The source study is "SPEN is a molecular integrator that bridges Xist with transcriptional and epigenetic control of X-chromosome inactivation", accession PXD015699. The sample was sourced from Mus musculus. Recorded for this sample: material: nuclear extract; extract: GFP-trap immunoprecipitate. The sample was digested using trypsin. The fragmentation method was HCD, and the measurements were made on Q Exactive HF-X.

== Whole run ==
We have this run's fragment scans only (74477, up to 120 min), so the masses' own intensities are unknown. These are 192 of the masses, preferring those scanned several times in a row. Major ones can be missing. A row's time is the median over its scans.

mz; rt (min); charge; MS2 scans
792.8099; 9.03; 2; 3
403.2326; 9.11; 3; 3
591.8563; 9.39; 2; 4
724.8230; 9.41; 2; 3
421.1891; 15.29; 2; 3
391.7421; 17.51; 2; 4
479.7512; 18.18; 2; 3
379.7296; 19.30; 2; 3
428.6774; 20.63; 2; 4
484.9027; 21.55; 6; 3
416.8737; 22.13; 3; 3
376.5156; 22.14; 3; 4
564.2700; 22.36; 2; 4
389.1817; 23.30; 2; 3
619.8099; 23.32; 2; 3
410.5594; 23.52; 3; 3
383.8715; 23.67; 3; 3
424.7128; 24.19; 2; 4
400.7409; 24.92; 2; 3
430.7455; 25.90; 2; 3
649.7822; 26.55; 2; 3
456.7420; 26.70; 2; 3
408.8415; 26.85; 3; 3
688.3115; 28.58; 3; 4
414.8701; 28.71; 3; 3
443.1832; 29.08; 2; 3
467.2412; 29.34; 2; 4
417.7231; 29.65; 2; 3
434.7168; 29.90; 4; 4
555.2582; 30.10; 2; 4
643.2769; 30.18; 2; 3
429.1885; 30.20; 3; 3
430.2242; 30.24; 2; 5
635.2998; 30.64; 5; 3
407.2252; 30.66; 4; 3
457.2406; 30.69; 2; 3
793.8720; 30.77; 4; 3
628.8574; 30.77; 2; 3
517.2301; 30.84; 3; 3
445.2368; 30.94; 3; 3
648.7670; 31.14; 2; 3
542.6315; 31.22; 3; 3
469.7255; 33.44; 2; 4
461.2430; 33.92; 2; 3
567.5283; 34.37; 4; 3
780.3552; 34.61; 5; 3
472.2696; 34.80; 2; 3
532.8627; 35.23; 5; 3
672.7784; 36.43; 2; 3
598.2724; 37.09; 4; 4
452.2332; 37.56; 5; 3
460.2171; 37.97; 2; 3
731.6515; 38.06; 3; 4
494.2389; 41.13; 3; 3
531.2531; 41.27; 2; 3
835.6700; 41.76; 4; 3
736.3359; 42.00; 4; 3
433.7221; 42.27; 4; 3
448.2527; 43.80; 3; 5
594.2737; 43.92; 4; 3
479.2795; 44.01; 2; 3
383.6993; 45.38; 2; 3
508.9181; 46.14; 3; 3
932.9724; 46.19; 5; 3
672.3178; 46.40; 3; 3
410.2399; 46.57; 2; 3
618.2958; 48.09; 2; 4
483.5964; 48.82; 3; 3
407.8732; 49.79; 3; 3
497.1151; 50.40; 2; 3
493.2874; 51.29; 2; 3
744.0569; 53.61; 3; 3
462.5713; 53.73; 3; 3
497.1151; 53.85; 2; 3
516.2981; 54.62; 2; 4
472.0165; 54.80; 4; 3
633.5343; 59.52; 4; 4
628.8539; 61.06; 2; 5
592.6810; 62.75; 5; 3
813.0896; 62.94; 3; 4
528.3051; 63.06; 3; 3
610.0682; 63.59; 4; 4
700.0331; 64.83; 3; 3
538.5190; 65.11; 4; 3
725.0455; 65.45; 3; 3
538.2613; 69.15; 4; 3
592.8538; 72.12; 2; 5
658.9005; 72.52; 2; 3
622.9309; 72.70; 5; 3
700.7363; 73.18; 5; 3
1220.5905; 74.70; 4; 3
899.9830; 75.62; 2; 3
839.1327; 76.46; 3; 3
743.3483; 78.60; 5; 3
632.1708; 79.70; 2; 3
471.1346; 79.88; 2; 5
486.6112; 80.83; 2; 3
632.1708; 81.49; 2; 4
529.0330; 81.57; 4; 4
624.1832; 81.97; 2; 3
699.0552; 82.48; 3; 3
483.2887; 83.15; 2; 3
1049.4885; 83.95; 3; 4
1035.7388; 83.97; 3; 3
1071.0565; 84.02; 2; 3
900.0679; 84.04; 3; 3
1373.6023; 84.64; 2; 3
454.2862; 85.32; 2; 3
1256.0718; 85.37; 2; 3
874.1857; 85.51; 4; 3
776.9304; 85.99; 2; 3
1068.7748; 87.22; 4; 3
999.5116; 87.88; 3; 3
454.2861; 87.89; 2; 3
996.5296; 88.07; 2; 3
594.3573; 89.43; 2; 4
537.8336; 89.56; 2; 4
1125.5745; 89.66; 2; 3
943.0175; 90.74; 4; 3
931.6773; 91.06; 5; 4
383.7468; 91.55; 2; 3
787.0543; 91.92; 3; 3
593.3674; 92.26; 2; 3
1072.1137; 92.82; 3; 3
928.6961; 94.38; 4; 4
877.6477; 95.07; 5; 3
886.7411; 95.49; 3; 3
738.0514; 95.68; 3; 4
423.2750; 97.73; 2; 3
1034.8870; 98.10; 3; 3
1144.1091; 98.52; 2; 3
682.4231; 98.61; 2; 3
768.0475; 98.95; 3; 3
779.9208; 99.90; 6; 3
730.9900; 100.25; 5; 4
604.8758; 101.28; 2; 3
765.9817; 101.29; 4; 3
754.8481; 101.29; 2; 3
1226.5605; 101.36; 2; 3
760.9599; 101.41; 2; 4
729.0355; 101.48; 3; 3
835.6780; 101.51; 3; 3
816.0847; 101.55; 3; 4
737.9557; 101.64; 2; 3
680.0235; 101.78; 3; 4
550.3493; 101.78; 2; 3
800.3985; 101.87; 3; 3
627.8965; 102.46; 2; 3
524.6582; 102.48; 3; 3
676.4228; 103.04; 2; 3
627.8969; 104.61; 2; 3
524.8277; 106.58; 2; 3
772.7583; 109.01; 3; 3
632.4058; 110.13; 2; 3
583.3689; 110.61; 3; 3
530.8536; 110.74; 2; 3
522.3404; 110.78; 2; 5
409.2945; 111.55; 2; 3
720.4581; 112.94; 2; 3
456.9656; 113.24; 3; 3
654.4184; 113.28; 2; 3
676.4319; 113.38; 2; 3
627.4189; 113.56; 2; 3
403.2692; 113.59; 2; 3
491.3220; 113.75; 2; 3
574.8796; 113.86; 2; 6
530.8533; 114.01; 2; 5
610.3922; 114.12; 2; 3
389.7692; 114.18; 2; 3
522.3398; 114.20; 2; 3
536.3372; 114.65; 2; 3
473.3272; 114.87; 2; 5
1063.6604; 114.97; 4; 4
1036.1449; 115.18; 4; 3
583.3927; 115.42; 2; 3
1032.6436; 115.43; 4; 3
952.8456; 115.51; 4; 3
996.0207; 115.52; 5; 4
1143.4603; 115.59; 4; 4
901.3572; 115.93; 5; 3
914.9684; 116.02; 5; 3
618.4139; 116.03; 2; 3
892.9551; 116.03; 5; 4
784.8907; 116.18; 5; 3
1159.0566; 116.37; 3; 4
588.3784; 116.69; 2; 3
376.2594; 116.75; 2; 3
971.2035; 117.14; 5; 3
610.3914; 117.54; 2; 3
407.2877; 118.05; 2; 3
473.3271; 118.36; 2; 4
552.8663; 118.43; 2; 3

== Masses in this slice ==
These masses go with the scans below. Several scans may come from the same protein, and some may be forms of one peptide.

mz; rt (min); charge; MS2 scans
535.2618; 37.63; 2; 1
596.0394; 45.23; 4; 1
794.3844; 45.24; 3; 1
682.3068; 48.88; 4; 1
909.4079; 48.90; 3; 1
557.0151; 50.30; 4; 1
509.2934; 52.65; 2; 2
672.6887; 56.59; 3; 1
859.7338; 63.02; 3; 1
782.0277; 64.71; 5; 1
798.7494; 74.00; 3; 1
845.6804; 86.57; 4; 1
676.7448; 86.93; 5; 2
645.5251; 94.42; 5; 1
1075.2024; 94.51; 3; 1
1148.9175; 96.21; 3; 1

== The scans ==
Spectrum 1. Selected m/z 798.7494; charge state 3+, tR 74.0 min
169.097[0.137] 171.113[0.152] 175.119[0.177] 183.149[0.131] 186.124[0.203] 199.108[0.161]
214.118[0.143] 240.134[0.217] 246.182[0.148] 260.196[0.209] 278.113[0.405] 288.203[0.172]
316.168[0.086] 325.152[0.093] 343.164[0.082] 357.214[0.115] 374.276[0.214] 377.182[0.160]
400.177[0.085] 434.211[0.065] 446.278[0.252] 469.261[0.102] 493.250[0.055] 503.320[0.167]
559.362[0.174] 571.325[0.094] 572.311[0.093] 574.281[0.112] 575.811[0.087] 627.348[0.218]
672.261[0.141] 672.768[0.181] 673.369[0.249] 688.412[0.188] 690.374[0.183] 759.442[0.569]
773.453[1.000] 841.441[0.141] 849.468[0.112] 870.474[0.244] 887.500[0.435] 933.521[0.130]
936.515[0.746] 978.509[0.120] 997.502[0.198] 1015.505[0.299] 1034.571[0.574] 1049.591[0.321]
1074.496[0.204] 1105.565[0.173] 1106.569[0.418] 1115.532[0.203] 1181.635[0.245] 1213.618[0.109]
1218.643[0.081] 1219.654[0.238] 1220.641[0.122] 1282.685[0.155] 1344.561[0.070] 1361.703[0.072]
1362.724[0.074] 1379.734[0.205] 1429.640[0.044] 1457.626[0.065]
Peptide call: VKESQTPASSPTFFQAELWIK
Confidence: 99%
Annotated peaks: y2 (260.196) | y3 (446.278) | y4 (559.362) | y5 (688.412) | y6 (759.442) | y7 (887.500) | y8 (1034.571) | y9 (1181.635) | y10 (1282.685) | y11 (1379.734) | y11^2 (690.374) | b3 (357.214) | b5 (572.311) | b8 (841.441) | b10 (1015.505) | b12 (1213.618) | y7-NH3 (870.474) | y11-NH3 (1362.724) | b10-H2O (997.502) | int(PASS) (343.164)

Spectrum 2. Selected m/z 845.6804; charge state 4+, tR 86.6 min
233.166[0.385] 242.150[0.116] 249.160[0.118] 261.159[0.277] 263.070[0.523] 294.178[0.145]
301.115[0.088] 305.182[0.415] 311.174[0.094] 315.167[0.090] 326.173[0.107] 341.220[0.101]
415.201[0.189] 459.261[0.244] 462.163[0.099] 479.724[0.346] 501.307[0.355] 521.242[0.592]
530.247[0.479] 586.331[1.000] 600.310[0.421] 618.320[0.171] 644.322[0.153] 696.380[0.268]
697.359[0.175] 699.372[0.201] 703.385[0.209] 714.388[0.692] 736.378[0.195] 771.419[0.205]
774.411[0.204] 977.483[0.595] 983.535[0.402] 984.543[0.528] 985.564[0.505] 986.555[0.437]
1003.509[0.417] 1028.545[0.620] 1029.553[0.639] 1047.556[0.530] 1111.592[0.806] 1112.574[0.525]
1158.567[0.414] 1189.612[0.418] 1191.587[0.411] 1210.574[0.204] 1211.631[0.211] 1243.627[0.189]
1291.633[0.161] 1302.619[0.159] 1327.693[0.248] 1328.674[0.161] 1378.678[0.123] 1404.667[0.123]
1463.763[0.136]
Peptide call: RHFSTAEETVQEEEKEIYRQLLQMVTGK
Confidence: 90%
Annotated peaks: y3 (305.182) | y17^2 (1047.556) | y18^2 (1111.592) | y19^3 (774.411) | y20^2 (1211.631) | b5^2 (315.167) | b7^2 (415.201) | b8^2 (479.724) | b9^2 (530.247) | b10 (1158.567) | b21^2 (1302.619) | b9-H2O^2 (521.242)

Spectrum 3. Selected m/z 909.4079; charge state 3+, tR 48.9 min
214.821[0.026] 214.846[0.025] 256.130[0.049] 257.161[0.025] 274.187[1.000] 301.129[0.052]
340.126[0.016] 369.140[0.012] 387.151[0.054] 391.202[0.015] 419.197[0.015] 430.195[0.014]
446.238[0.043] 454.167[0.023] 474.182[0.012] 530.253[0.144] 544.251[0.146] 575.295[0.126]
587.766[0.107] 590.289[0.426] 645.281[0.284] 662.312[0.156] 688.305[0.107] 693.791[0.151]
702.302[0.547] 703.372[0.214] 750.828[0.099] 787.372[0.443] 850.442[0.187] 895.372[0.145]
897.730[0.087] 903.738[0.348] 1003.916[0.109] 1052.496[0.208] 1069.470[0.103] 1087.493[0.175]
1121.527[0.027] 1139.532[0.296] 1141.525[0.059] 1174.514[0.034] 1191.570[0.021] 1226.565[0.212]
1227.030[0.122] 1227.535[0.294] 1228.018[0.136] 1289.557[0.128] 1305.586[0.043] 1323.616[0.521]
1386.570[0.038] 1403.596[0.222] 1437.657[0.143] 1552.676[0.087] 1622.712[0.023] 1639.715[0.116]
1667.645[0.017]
Peptide call: SPAYRPDYHSDNPSSDSFLGSGDVR
Confidence: 99%
Annotated peaks: y2 (274.187) | y4 (446.238) | y6 (590.289) | y7 (703.372) | y8 (850.442) | y10 (1052.496) | y11 (1139.532) | y12 (1226.565) | y13 (1323.616) | y13^2 (662.312) | y14 (1437.657) | y15 (1552.676) | y16 (1639.715) | b3 (256.130) | b4 (419.197) | b5 (575.295) | b7 (787.372) | b9 (1087.493) | b9^2 (544.251) | b10^2 (587.766) | b11 (1289.557) | b11^2 (645.281) | b12 (1403.596) | b12^2 (702.302) | b13^2 (750.828) | b16^2 (895.372) | y2-NH3 (257.161) | y11-H2O (1121.527) | y22-NH3^2 (1227.535) | b12-NH3 (1386.570) | b12-NH3^2 (693.791) | b18-NH3^2 (1003.916) | p-NH3^3 (903.738) | int(YH) (301.129) | int(HSD) (340.126) | int(PSSD) (387.151) | int(HSDN) (454.167) | int(PSSDS) (474.182)

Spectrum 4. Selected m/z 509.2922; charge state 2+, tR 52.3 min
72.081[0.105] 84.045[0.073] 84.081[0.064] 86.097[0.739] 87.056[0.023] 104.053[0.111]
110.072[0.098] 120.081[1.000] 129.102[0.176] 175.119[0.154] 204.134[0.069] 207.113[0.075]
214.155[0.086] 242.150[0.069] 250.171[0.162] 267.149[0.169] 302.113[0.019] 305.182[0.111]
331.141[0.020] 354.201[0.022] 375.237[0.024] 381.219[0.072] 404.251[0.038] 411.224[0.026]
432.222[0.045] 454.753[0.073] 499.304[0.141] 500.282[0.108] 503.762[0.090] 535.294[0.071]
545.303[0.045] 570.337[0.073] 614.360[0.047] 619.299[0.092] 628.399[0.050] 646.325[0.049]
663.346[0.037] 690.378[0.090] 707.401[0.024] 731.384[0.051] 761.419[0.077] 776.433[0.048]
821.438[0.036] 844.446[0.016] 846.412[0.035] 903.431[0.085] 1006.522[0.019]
Peptide call: QLLQMVTGK
Confidence: 99%
Annotated peaks: y2 (204.134) | y3 (305.182) | y4 (404.251) | y5 (535.294) | y6 (663.346) | y7 (776.433) | b2 (242.150) | y1-H2O (129.102) | y6-NH3 (646.325) | a2 (214.155) | p-H2O^2 (500.282) | immonium V (72.081) | immonium Q-NH3 (84.045) | immonium K-NH3 (84.081) | immonium L/I (86.097) | immonium M (104.053)
Likely co-fragmented peptide: IGDWLQER, 2+, precursor 508.76. Ions: y1 (175.119) | y3 (432.222) | y4 (545.303) | y5 (731.384) | y6 (846.412) | y7 (903.431)

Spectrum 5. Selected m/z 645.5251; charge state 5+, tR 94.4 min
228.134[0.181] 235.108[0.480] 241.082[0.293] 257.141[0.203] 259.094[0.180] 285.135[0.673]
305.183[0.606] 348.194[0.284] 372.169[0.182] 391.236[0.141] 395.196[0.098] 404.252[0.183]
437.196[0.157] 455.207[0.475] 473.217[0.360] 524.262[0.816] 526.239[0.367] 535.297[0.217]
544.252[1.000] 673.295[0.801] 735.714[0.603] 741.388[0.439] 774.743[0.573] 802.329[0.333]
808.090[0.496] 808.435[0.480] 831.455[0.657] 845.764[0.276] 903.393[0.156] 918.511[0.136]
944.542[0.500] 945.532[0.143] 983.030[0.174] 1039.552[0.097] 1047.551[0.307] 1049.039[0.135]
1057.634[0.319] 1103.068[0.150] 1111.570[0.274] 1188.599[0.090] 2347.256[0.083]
Compared with scan 2, the neutral mass is about 156.10 Da lighter. Recurring here: scan 2's y3, y17^2 and y18^2.
Peptide call: HFSTAEETVQEEEKEIYRQLLQMVTGK
Confidence: 99%
Annotated peaks: y3 (305.183) | y4 (404.252) | y5 (535.297) | y15^2 (918.511) | y16^2 (983.030) | y17^2 (1047.551) | y18^2 (1111.570) | y18^3 (741.388) | y20^3 (808.090) | b2 (285.135) | b3 (372.169) | b4 (473.217) | b5 (544.252) | b6 (673.295) | b7 (802.329) | b8 (903.393) | y18-NH3^2 (1103.068) | b4-H2O (455.207) | b5-H2O (526.239) | a2 (257.141) | int(VQ) (228.134) | int(EE-H2O) (241.082) | int(EE) (259.094)
Likely co-fragmented peptide: SFLLDLLNATGK, 2+, precursor 646.37. Ions: b2 (235.108) | b3 (348.194) | y8 (831.455) | y9 (944.542) | y10 (1057.634)

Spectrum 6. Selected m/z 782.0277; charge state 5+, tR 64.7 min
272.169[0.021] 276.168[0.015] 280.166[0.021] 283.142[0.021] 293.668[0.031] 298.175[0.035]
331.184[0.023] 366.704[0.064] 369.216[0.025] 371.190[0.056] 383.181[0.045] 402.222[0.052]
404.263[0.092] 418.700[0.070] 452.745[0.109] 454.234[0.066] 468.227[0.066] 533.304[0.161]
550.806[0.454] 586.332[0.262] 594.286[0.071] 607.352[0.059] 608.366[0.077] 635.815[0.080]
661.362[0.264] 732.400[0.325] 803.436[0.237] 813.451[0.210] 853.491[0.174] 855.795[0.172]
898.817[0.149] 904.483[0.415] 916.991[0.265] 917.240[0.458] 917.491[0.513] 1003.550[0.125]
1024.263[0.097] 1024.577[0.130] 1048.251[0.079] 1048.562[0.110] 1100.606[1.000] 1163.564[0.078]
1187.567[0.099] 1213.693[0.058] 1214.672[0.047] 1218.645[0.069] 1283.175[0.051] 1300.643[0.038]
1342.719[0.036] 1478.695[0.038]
Peptide call: LQEQEHAVLDSVELHLRVPLEKEIPVTAAQETRK
Confidence: 99%
Annotated peaks: y3 (404.263) | y4 (533.304) | y5 (661.362) | y5^2 (331.184) | y6 (732.400) | y6^2 (366.704) | y7 (803.436) | y7^2 (402.222) | y8 (904.483) | y8^2 (452.745) | y9 (1003.550) | y10 (1100.606) | y10^2 (550.806) | y11 (1213.693) | y11^2 (607.352) | y12 (1342.719) | y27^3 (1024.263) | b3 (371.190) | b6^2 (383.181) | b7^2 (418.700) | b8^2 (468.227) | b10 (1163.564) | b13 (1478.695) | b21^2 (1218.645) | y18-NH3^2 (1024.577) | int(PVT-H2O) (280.166) | int(PVT) (298.175)

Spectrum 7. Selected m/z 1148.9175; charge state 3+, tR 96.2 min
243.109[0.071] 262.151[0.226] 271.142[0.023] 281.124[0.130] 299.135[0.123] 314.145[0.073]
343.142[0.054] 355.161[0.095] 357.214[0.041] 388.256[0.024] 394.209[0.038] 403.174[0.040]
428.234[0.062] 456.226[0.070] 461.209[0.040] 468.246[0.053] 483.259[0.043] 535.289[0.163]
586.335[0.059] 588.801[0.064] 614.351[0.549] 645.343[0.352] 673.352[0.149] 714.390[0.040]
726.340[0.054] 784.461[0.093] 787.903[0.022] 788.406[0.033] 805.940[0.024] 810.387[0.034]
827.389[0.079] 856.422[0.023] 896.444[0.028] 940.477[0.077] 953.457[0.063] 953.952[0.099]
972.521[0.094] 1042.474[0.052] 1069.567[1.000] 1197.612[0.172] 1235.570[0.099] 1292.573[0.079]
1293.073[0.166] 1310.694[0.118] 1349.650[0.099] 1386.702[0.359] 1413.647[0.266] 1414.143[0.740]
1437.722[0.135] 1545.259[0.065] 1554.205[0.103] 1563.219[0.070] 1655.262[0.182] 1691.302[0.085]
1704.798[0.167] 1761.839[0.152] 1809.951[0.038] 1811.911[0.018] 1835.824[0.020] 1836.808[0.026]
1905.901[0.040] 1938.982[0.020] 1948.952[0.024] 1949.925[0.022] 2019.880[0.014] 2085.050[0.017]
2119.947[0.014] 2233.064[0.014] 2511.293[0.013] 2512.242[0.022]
Compared with scan 1, the neutral mass is about 1050.50 Da heavier. Shared peaks include scan 1's b3. Moved by the same mass: scan 1's y2 to 1310.694 (y11 here), y6 to 1809.951 (y15 here), y8 to 2085.050 (y17 here).
Peptide call: VKESQTPASSPTFFQAELWIKELTSVYDSR
Confidence: 90%
Annotated peaks: y2 (262.151) | y6 (726.340) | y7 (827.389) | y8 (940.477) | y10 (1197.612) | y11 (1310.694) | y15 (1809.951) | y17 (2085.050) | y24^2 (1386.702) | b3 (357.214) | b6 (673.352) | b18 (1948.952) | y6-NH3^2 (355.161) | b9-NH3^2 (456.226)

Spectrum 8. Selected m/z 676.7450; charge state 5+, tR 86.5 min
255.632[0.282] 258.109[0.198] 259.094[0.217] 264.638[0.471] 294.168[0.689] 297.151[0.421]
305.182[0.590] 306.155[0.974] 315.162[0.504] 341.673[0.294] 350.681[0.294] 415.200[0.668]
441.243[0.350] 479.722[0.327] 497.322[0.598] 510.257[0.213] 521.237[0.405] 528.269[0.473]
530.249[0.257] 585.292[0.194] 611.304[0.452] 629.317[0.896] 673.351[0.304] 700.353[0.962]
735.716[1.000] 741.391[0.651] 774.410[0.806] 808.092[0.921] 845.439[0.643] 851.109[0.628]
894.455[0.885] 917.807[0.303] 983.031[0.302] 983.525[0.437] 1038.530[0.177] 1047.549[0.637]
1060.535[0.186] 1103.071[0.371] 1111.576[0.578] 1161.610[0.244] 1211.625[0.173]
The same neutral mass as scan 2, in a different charge state and at about the same time. The peaks in common include scan 2's b7^2, b8^2, b9^2, y3, y17^2, y18^2, y19^3 and y20^2.
Peptide call: RHFSTAEETVQEEEKEIYRQLLQMVTGK
Confidence: 90%
Annotated peaks: y3 (305.182) | y16^2 (983.031) | y17^2 (1047.549) | y18^2 (1111.576) | y18^3 (741.391) | y19^3 (774.410) | y20^2 (1211.625) | y20^3 (808.092) | y21^3 (851.109) | y23^3 (917.807) | b2 (294.168) | b3 (441.243) | b4 (528.269) | b4^2 (264.638) | b5 (629.317) | b5^2 (315.162) | b6 (700.353) | b6^2 (350.681) | b7^2 (415.200) | b8^2 (479.722) | b9^2 (530.249) | y18-NH3^2 (1103.071) | b4-H2O (510.257) | b4-H2O^2 (255.632) | b5-H2O (611.304) | b5-H2O^2 (306.155) | b6-H2O^2 (341.673) | b9-H2O^2 (521.237) | int(QE) (258.109) | int(EE) (259.094) | y16^2 13C (983.525)

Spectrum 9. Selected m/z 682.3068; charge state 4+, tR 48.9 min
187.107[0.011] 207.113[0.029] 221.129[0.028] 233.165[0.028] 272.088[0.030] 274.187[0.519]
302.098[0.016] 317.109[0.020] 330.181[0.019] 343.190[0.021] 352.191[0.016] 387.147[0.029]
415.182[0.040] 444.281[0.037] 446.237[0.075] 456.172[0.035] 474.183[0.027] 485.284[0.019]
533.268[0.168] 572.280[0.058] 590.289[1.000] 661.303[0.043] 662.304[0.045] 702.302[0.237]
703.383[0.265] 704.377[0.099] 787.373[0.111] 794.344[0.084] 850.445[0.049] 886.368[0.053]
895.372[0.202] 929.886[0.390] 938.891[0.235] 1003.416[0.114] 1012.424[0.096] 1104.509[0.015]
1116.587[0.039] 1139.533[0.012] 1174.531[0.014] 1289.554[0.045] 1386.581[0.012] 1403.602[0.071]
The same neutral mass as scan 3, at another charge and at about the same time. Shared peaks include that scan's b12, b12^2, b16^2, y2, y4, y6, y8 and y11.
Peptide call: SPAYRPDYHSDNPSSDSFLGSGDVR
Confidence: 99%
Annotated peaks: y2 (274.187) | y4 (446.237) | y5 (533.268) | y6 (590.289) | y7^2 (352.191) | y8 (850.445) | y11 (1139.533) | b7 (787.373) | b10 (1174.531) | b11 (1289.554) | b12 (1403.602) | b12^2 (702.302) | b14^2 (794.344) | b16^2 (895.372) | b17^2 (938.891) | b18^2 (1012.424) | y6-H2O (572.280) | b12-NH3 (1386.581) | b16-H2O^2 (886.368) | b17-H2O^2 (929.886) | b18-H2O^2 (1003.416) | int(SDN) (317.109) | int(PSSDS) (474.183)

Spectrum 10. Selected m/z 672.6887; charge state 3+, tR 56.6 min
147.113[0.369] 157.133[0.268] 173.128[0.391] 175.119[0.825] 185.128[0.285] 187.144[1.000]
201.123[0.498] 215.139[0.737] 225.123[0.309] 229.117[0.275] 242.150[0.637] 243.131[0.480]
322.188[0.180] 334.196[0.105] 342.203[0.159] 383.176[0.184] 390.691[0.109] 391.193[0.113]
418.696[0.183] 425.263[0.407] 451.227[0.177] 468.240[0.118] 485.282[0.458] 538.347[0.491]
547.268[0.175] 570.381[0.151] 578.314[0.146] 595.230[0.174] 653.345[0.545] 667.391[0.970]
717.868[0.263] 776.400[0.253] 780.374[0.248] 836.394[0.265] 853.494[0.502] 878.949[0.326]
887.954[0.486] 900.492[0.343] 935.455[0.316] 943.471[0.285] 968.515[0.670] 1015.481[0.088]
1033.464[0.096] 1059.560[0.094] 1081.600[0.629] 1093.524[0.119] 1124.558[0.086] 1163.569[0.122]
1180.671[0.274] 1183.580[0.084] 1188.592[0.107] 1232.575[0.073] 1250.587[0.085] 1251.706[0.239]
Compared with scan 6, this peptide measures about 1890.06 Da lighter. Shared peaks include scan 6's b6^2, b7^2, b8^2 and b10.
Peptide call: LQEQEHAVLDSVELHLR
Confidence: 99%
Annotated peaks: y1 (175.119) | y3 (425.263) | y4 (538.347) | y5 (667.391) | y5^2 (334.196) | y7 (853.494) | y8 (968.515) | y9 (1081.600) | y10 (1180.671) | y11 (1251.706) | y15^2 (887.954) | b2 (242.150) | b6^2 (383.176) | b7 (836.394) | b7^2 (418.696) | b8 (935.455) | b8^2 (468.240) | b10 (1163.569) | b11 (1250.587) | y15-H2O^2 (878.949) | y16-NH3^2 (943.471) | b2-NH3 (225.123) | b11-H2O (1232.575) | int(LD-CO) (201.123) | int(LD) (229.117) | int(VEL) (342.203)

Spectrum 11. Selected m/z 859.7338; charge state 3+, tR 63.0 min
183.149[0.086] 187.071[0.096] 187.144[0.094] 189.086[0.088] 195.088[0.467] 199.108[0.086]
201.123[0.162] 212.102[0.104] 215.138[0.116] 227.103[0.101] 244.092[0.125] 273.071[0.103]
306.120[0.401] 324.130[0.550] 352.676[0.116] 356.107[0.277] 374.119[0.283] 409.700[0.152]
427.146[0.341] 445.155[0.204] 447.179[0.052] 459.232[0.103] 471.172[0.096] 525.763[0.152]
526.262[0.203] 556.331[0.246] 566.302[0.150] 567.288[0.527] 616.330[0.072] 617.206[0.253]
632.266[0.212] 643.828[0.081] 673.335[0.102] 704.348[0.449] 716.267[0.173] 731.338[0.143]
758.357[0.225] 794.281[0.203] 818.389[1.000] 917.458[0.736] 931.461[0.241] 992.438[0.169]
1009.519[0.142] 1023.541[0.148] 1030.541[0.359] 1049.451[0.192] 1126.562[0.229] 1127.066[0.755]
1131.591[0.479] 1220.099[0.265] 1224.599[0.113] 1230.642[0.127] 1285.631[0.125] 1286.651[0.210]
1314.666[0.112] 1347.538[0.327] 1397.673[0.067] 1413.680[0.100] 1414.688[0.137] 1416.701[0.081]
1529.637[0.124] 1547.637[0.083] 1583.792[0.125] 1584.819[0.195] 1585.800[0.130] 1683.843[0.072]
Peptide call: [Acetyl]-DDTADGVKMDAGEVTLVNHGSTFR
Confidence: 99%
Annotated peaks: y5 (567.288) | y6 (704.348) | y6^2 (352.676) | y7 (818.389) | y7^2 (409.700) | y8 (917.458) | y8^2 (459.232) | y9 (1030.541) | y10 (1131.591) | y10^2 (566.302) | y11 (1230.642) | y13 (1416.701) | y17^2 (931.461) | y19^2 (1009.519) | b2 (273.071) | b3 (374.119) | b4 (445.155) | b6 (617.206) | b7 (716.267) | b13 (1347.538) | b15 (1547.637) | b3-H2O (356.107) | b4-H2O (427.146) | b15-H2O (1529.637) | int(AD) (187.071) | int(TL-CO) (187.144) | int(ST) (189.086) | int(HG) (195.088) | int(VT) (201.123) | int(TL) (215.138) | int(ADG) (244.092)

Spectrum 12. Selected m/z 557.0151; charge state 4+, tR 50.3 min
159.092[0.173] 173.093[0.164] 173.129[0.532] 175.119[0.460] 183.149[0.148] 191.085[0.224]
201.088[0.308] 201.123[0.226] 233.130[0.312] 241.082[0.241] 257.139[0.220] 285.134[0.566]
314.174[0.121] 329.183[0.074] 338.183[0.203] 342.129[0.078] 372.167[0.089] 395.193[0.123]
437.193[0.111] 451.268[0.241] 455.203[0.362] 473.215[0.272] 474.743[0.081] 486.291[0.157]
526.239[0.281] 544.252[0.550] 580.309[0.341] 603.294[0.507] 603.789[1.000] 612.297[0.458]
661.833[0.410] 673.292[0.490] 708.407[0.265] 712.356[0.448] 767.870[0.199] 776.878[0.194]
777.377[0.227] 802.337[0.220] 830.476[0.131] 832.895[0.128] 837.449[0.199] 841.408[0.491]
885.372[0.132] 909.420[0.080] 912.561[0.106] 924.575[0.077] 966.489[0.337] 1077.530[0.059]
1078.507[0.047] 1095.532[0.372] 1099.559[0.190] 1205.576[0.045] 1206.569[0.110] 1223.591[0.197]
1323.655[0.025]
Against scan 5, this peptide measures about 998.56 Da lighter. Shared peaks include scan 5's b2, b3, b4, b5, b6 and b7. Moved by the same mass, divided by the ion's charge: scan 5's y18^2 to 612.297 (y9^2 here).
Peptide call: HFSTAEETVQEEEKEIYR
Confidence: 99%
Annotated peaks: y1 (175.119) | y2 (338.183) | y3 (451.268) | y4 (580.309) | y5 (708.407) | y6 (837.449) | y7 (966.489) | y8 (1095.532) | y9 (1223.591) | y9^2 (612.297) | y10^2 (661.833) | y11^2 (712.356) | y12^2 (776.878) | y13^2 (841.408) | b2 (285.134) | b3 (372.167) | b4 (473.215) | b5 (544.252) | b6 (673.292) | b7 (802.337) | y7-H2O^2 (474.743) | y8-H2O (1077.530) | y8-NH3 (1078.507) | y9-H2O (1205.576) | y9-NH3 (1206.569) | y9-H2O^2 (603.294) | y9-NH3^2 (603.789) | y12-H2O^2 (767.870) | y13-NH3^2 (832.895) | b4-H2O (455.203) | b5-H2O (526.239) | b8-H2O (885.372) | a2 (257.139) | int(TA) (173.093) | int(TV-CO) (173.129) | int(AE) (201.088) | int(TV) (201.123) | int(TVQ) (329.183) | y12^2 13C (777.377)

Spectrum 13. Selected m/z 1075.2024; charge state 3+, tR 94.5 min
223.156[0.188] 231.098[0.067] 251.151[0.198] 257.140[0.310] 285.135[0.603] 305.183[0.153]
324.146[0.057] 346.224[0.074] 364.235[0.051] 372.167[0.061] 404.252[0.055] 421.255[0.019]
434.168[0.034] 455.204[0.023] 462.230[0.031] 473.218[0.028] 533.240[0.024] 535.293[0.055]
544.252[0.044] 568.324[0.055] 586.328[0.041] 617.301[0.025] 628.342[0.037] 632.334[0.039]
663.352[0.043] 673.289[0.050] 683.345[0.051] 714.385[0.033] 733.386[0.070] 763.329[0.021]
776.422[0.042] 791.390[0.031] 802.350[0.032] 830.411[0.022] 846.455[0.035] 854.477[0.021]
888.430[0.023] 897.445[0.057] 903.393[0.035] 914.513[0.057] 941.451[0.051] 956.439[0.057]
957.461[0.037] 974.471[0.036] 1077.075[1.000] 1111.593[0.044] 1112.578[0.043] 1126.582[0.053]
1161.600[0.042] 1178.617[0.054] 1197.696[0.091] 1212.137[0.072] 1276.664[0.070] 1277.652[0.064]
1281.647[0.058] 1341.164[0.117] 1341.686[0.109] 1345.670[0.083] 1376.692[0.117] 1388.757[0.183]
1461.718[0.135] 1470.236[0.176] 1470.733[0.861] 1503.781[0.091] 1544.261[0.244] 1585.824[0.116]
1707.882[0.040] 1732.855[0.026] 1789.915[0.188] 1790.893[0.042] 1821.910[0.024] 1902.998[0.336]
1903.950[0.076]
The same neutral mass as scan 5, in a different charge state and at about the same time. Recurring here: scan 5's b4, b5, b6, b8, y3, y4, y5 and y18^2.
Peptide call: HFSTAEETVQEEEKEIYRQLLQMVTGK
Confidence: 99%
Annotated peaks: y3 (305.183) | y4 (404.252) | y5 (535.293) | y6 (663.352) | y7 (776.422) | y18^2 (1111.593) | y25^2 (1470.236) | b2 (285.135) | b3 (372.167) | b4 (473.218) | b5 (544.252) | b6 (673.289) | b7 (802.350) | b8 (903.393) | y25-NH3^2 (1461.718) | b4-H2O (455.204) | a2 (257.140)

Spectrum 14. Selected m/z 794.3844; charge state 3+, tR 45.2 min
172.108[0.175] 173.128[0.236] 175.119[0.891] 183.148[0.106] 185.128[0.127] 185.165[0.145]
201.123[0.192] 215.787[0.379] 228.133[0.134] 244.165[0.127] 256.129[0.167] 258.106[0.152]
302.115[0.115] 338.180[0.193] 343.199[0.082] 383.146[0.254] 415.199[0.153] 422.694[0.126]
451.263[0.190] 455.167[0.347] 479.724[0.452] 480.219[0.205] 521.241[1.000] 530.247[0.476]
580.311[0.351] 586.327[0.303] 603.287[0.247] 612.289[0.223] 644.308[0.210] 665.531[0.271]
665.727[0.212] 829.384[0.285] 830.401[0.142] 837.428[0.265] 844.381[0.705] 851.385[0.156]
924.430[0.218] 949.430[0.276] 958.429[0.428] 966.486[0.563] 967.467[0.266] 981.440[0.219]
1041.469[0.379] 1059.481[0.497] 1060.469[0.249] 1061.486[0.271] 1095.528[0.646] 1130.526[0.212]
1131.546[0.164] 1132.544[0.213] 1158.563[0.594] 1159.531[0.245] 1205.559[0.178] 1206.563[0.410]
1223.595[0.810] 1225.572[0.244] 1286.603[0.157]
Relative to scan 12, the neutral mass is about 156.10 Da heavier. Shared peaks include scan 12's y1, y2, y3, y4, y7, y8, y9 and y9^2. Shifted by that mass: scan 12's b6 to 829.384 (b7 here), b7 to 958.429 (b8 here).
Peptide call: RHFSTAEETVQEEEKEIYR
Confidence: 99%
Annotated peaks: y1 (175.119) | y2 (338.180) | y3 (451.263) | y4 (580.311) | y7 (966.486) | y8 (1095.528) | y9 (1223.595) | y9^2 (612.289) | b7 (829.384) | b7^2 (415.199) | b8 (958.429) | b8^2 (479.724) | b9 (1059.481) | b9^2 (530.247) | b10 (1158.563) | b11 (1286.603) | y9-H2O (1205.559) | y9-NH3 (1206.563) | y9-H2O^2 (603.287) | b9-H2O (1041.469) | b9-H2O^2 (521.241) | int(TV-CO) (173.128) | int(TV) (201.123) | int(VQ) (228.133) | int(QE) (258.106)

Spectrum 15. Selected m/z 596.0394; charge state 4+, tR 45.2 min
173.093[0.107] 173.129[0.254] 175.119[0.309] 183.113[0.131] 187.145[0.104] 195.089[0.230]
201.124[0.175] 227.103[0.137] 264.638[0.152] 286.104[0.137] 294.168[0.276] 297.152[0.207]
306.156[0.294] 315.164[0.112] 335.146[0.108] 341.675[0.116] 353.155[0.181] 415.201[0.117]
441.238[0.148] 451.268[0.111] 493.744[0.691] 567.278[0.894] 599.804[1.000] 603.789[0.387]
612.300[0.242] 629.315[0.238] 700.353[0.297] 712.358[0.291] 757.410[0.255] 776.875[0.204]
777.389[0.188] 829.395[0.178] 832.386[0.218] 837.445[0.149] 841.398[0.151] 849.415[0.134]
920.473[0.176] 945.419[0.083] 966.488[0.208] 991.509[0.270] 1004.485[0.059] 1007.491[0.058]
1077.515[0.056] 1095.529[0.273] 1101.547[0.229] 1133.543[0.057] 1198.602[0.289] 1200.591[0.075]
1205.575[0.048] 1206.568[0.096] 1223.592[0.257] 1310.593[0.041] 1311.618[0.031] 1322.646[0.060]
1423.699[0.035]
The same neutral mass as scan 14, in a different charge state and at about the same time. Shared peaks include that scan's b7, b7^2, y1, y3, y7, y8, y9 and y9^2.
Peptide call: RHFSTAEETVQEEEKEIYR
Confidence: 99%
Annotated peaks: y1 (175.119) | y3 (451.268) | y6 (837.445) | y7 (966.488) | y8 (1095.529) | y9 (1223.592) | y9^2 (612.300) | y10 (1322.646) | y11 (1423.699) | y11^2 (712.358) | y12^2 (776.875) | y13^2 (841.398) | b2 (294.168) | b3 (441.238) | b4^2 (264.638) | b5 (629.315) | b5^2 (315.164) | b6 (700.353) | b7 (829.395) | b7^2 (415.201) | y8-H2O (1077.515) | y9-H2O (1205.575) | y9-NH3 (1206.568) | y9-NH3^2 (603.789) | y13-H2O^2 (832.386) | b5-H2O^2 (306.156) | b6-H2O^2 (341.675) | int(TA) (173.093) | int(TV-CO) (173.129) | int(TV-H2O) (183.113) | int(TV) (201.124)
Likely co-fragmented peptide: HGGTPARPPDFPESSEIPPGHIYHSYK, 5+, precursor 595.49. Ions: b2 (195.089) | b4 (353.155) | y9 (1101.547) | b11 (1133.543) | y10 (1198.602)

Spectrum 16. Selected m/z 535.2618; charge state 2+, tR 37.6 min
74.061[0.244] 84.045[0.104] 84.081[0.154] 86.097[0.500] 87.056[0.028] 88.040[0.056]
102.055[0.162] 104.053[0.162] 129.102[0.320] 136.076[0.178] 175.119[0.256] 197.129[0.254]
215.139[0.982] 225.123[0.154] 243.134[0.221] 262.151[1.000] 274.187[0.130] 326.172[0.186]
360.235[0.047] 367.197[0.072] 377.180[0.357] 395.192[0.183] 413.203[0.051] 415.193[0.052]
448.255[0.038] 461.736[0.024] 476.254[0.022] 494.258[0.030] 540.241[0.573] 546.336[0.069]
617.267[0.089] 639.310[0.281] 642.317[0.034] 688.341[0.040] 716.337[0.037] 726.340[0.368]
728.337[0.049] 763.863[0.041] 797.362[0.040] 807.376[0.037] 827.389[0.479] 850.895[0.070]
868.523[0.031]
Relative to scan 7, this peptide measures about 2375.22 Da lighter. The peaks in common include scan 7's y2, y6 and y7.
Peptide call: ELTSVYDSR
Confidence: 99%
Annotated peaks: y1 (175.119) | y2 (262.151) | y3 (377.180) | y4 (540.241) | y5 (639.310) | y6 (726.340) | y7 (827.389) | b2 (243.134) | y8-H2O^2 (461.736) | b2-H2O (225.123) | b3-H2O (326.172) | b4-H2O (413.203) | a1 (102.055) | a2 (215.139) | immonium T (74.061) | immonium E-H2O (84.045) | immonium L/I (86.097) | immonium D (88.040) | immonium Y (136.076)

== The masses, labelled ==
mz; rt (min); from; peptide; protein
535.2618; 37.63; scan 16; ELTSVYDSR; Senp1
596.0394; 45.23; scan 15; RHFSTAEETVQEEEKEIYR; Senp1
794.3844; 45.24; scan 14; RHFSTAEETVQEEEKEIYR; Senp1
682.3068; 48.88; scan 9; SPAYRPDYHSDNPSSDSFLGSGDVR; Senp1
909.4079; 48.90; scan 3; SPAYRPDYHSDNPSSDSFLGSGDVR; Senp1
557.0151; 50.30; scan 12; HFSTAEETVQEEEKEIYR; Senp1
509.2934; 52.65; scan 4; QLLQMVTGK; Senp1
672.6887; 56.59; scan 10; LQEQEHAVLDSVELHLR; Senp1
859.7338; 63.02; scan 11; [Acetyl]-DDTADGVKMDAGEVTLVNHGSTFR; Senp1
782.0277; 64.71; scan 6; LQEQEHAVLDSVELHLRVPLEKEIPVTAAQETRK; Senp1
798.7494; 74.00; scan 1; VKESQTPASSPTFFQAELWIK; Senp1
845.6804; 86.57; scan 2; RHFSTAEETVQEEEKEIYRQLLQMVTGK; Senp1
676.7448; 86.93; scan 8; RHFSTAEETVQEEEKEIYRQLLQMVTGK; Senp1
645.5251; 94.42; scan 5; HFSTAEETVQEEEKEIYRQLLQMVTGK; Senp1
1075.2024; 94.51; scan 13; HFSTAEETVQEEEKEIYRQLLQMVTGK; Senp1
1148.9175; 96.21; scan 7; VKESQTPASSPTFFQAELWIKELTSVYDSR; Senp1

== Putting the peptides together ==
- Scans 1, 2, 3, 4, 5, 6, 7, 8, 9, 10, 11, 12, 13, 14, 15 and 16: 12 peptides of Sentrin-specific protease 1 (Senp1, P59110). These scans cover residues 2-25, 64-88, 177-204, 319-348 and 371-404 of its 640 residues.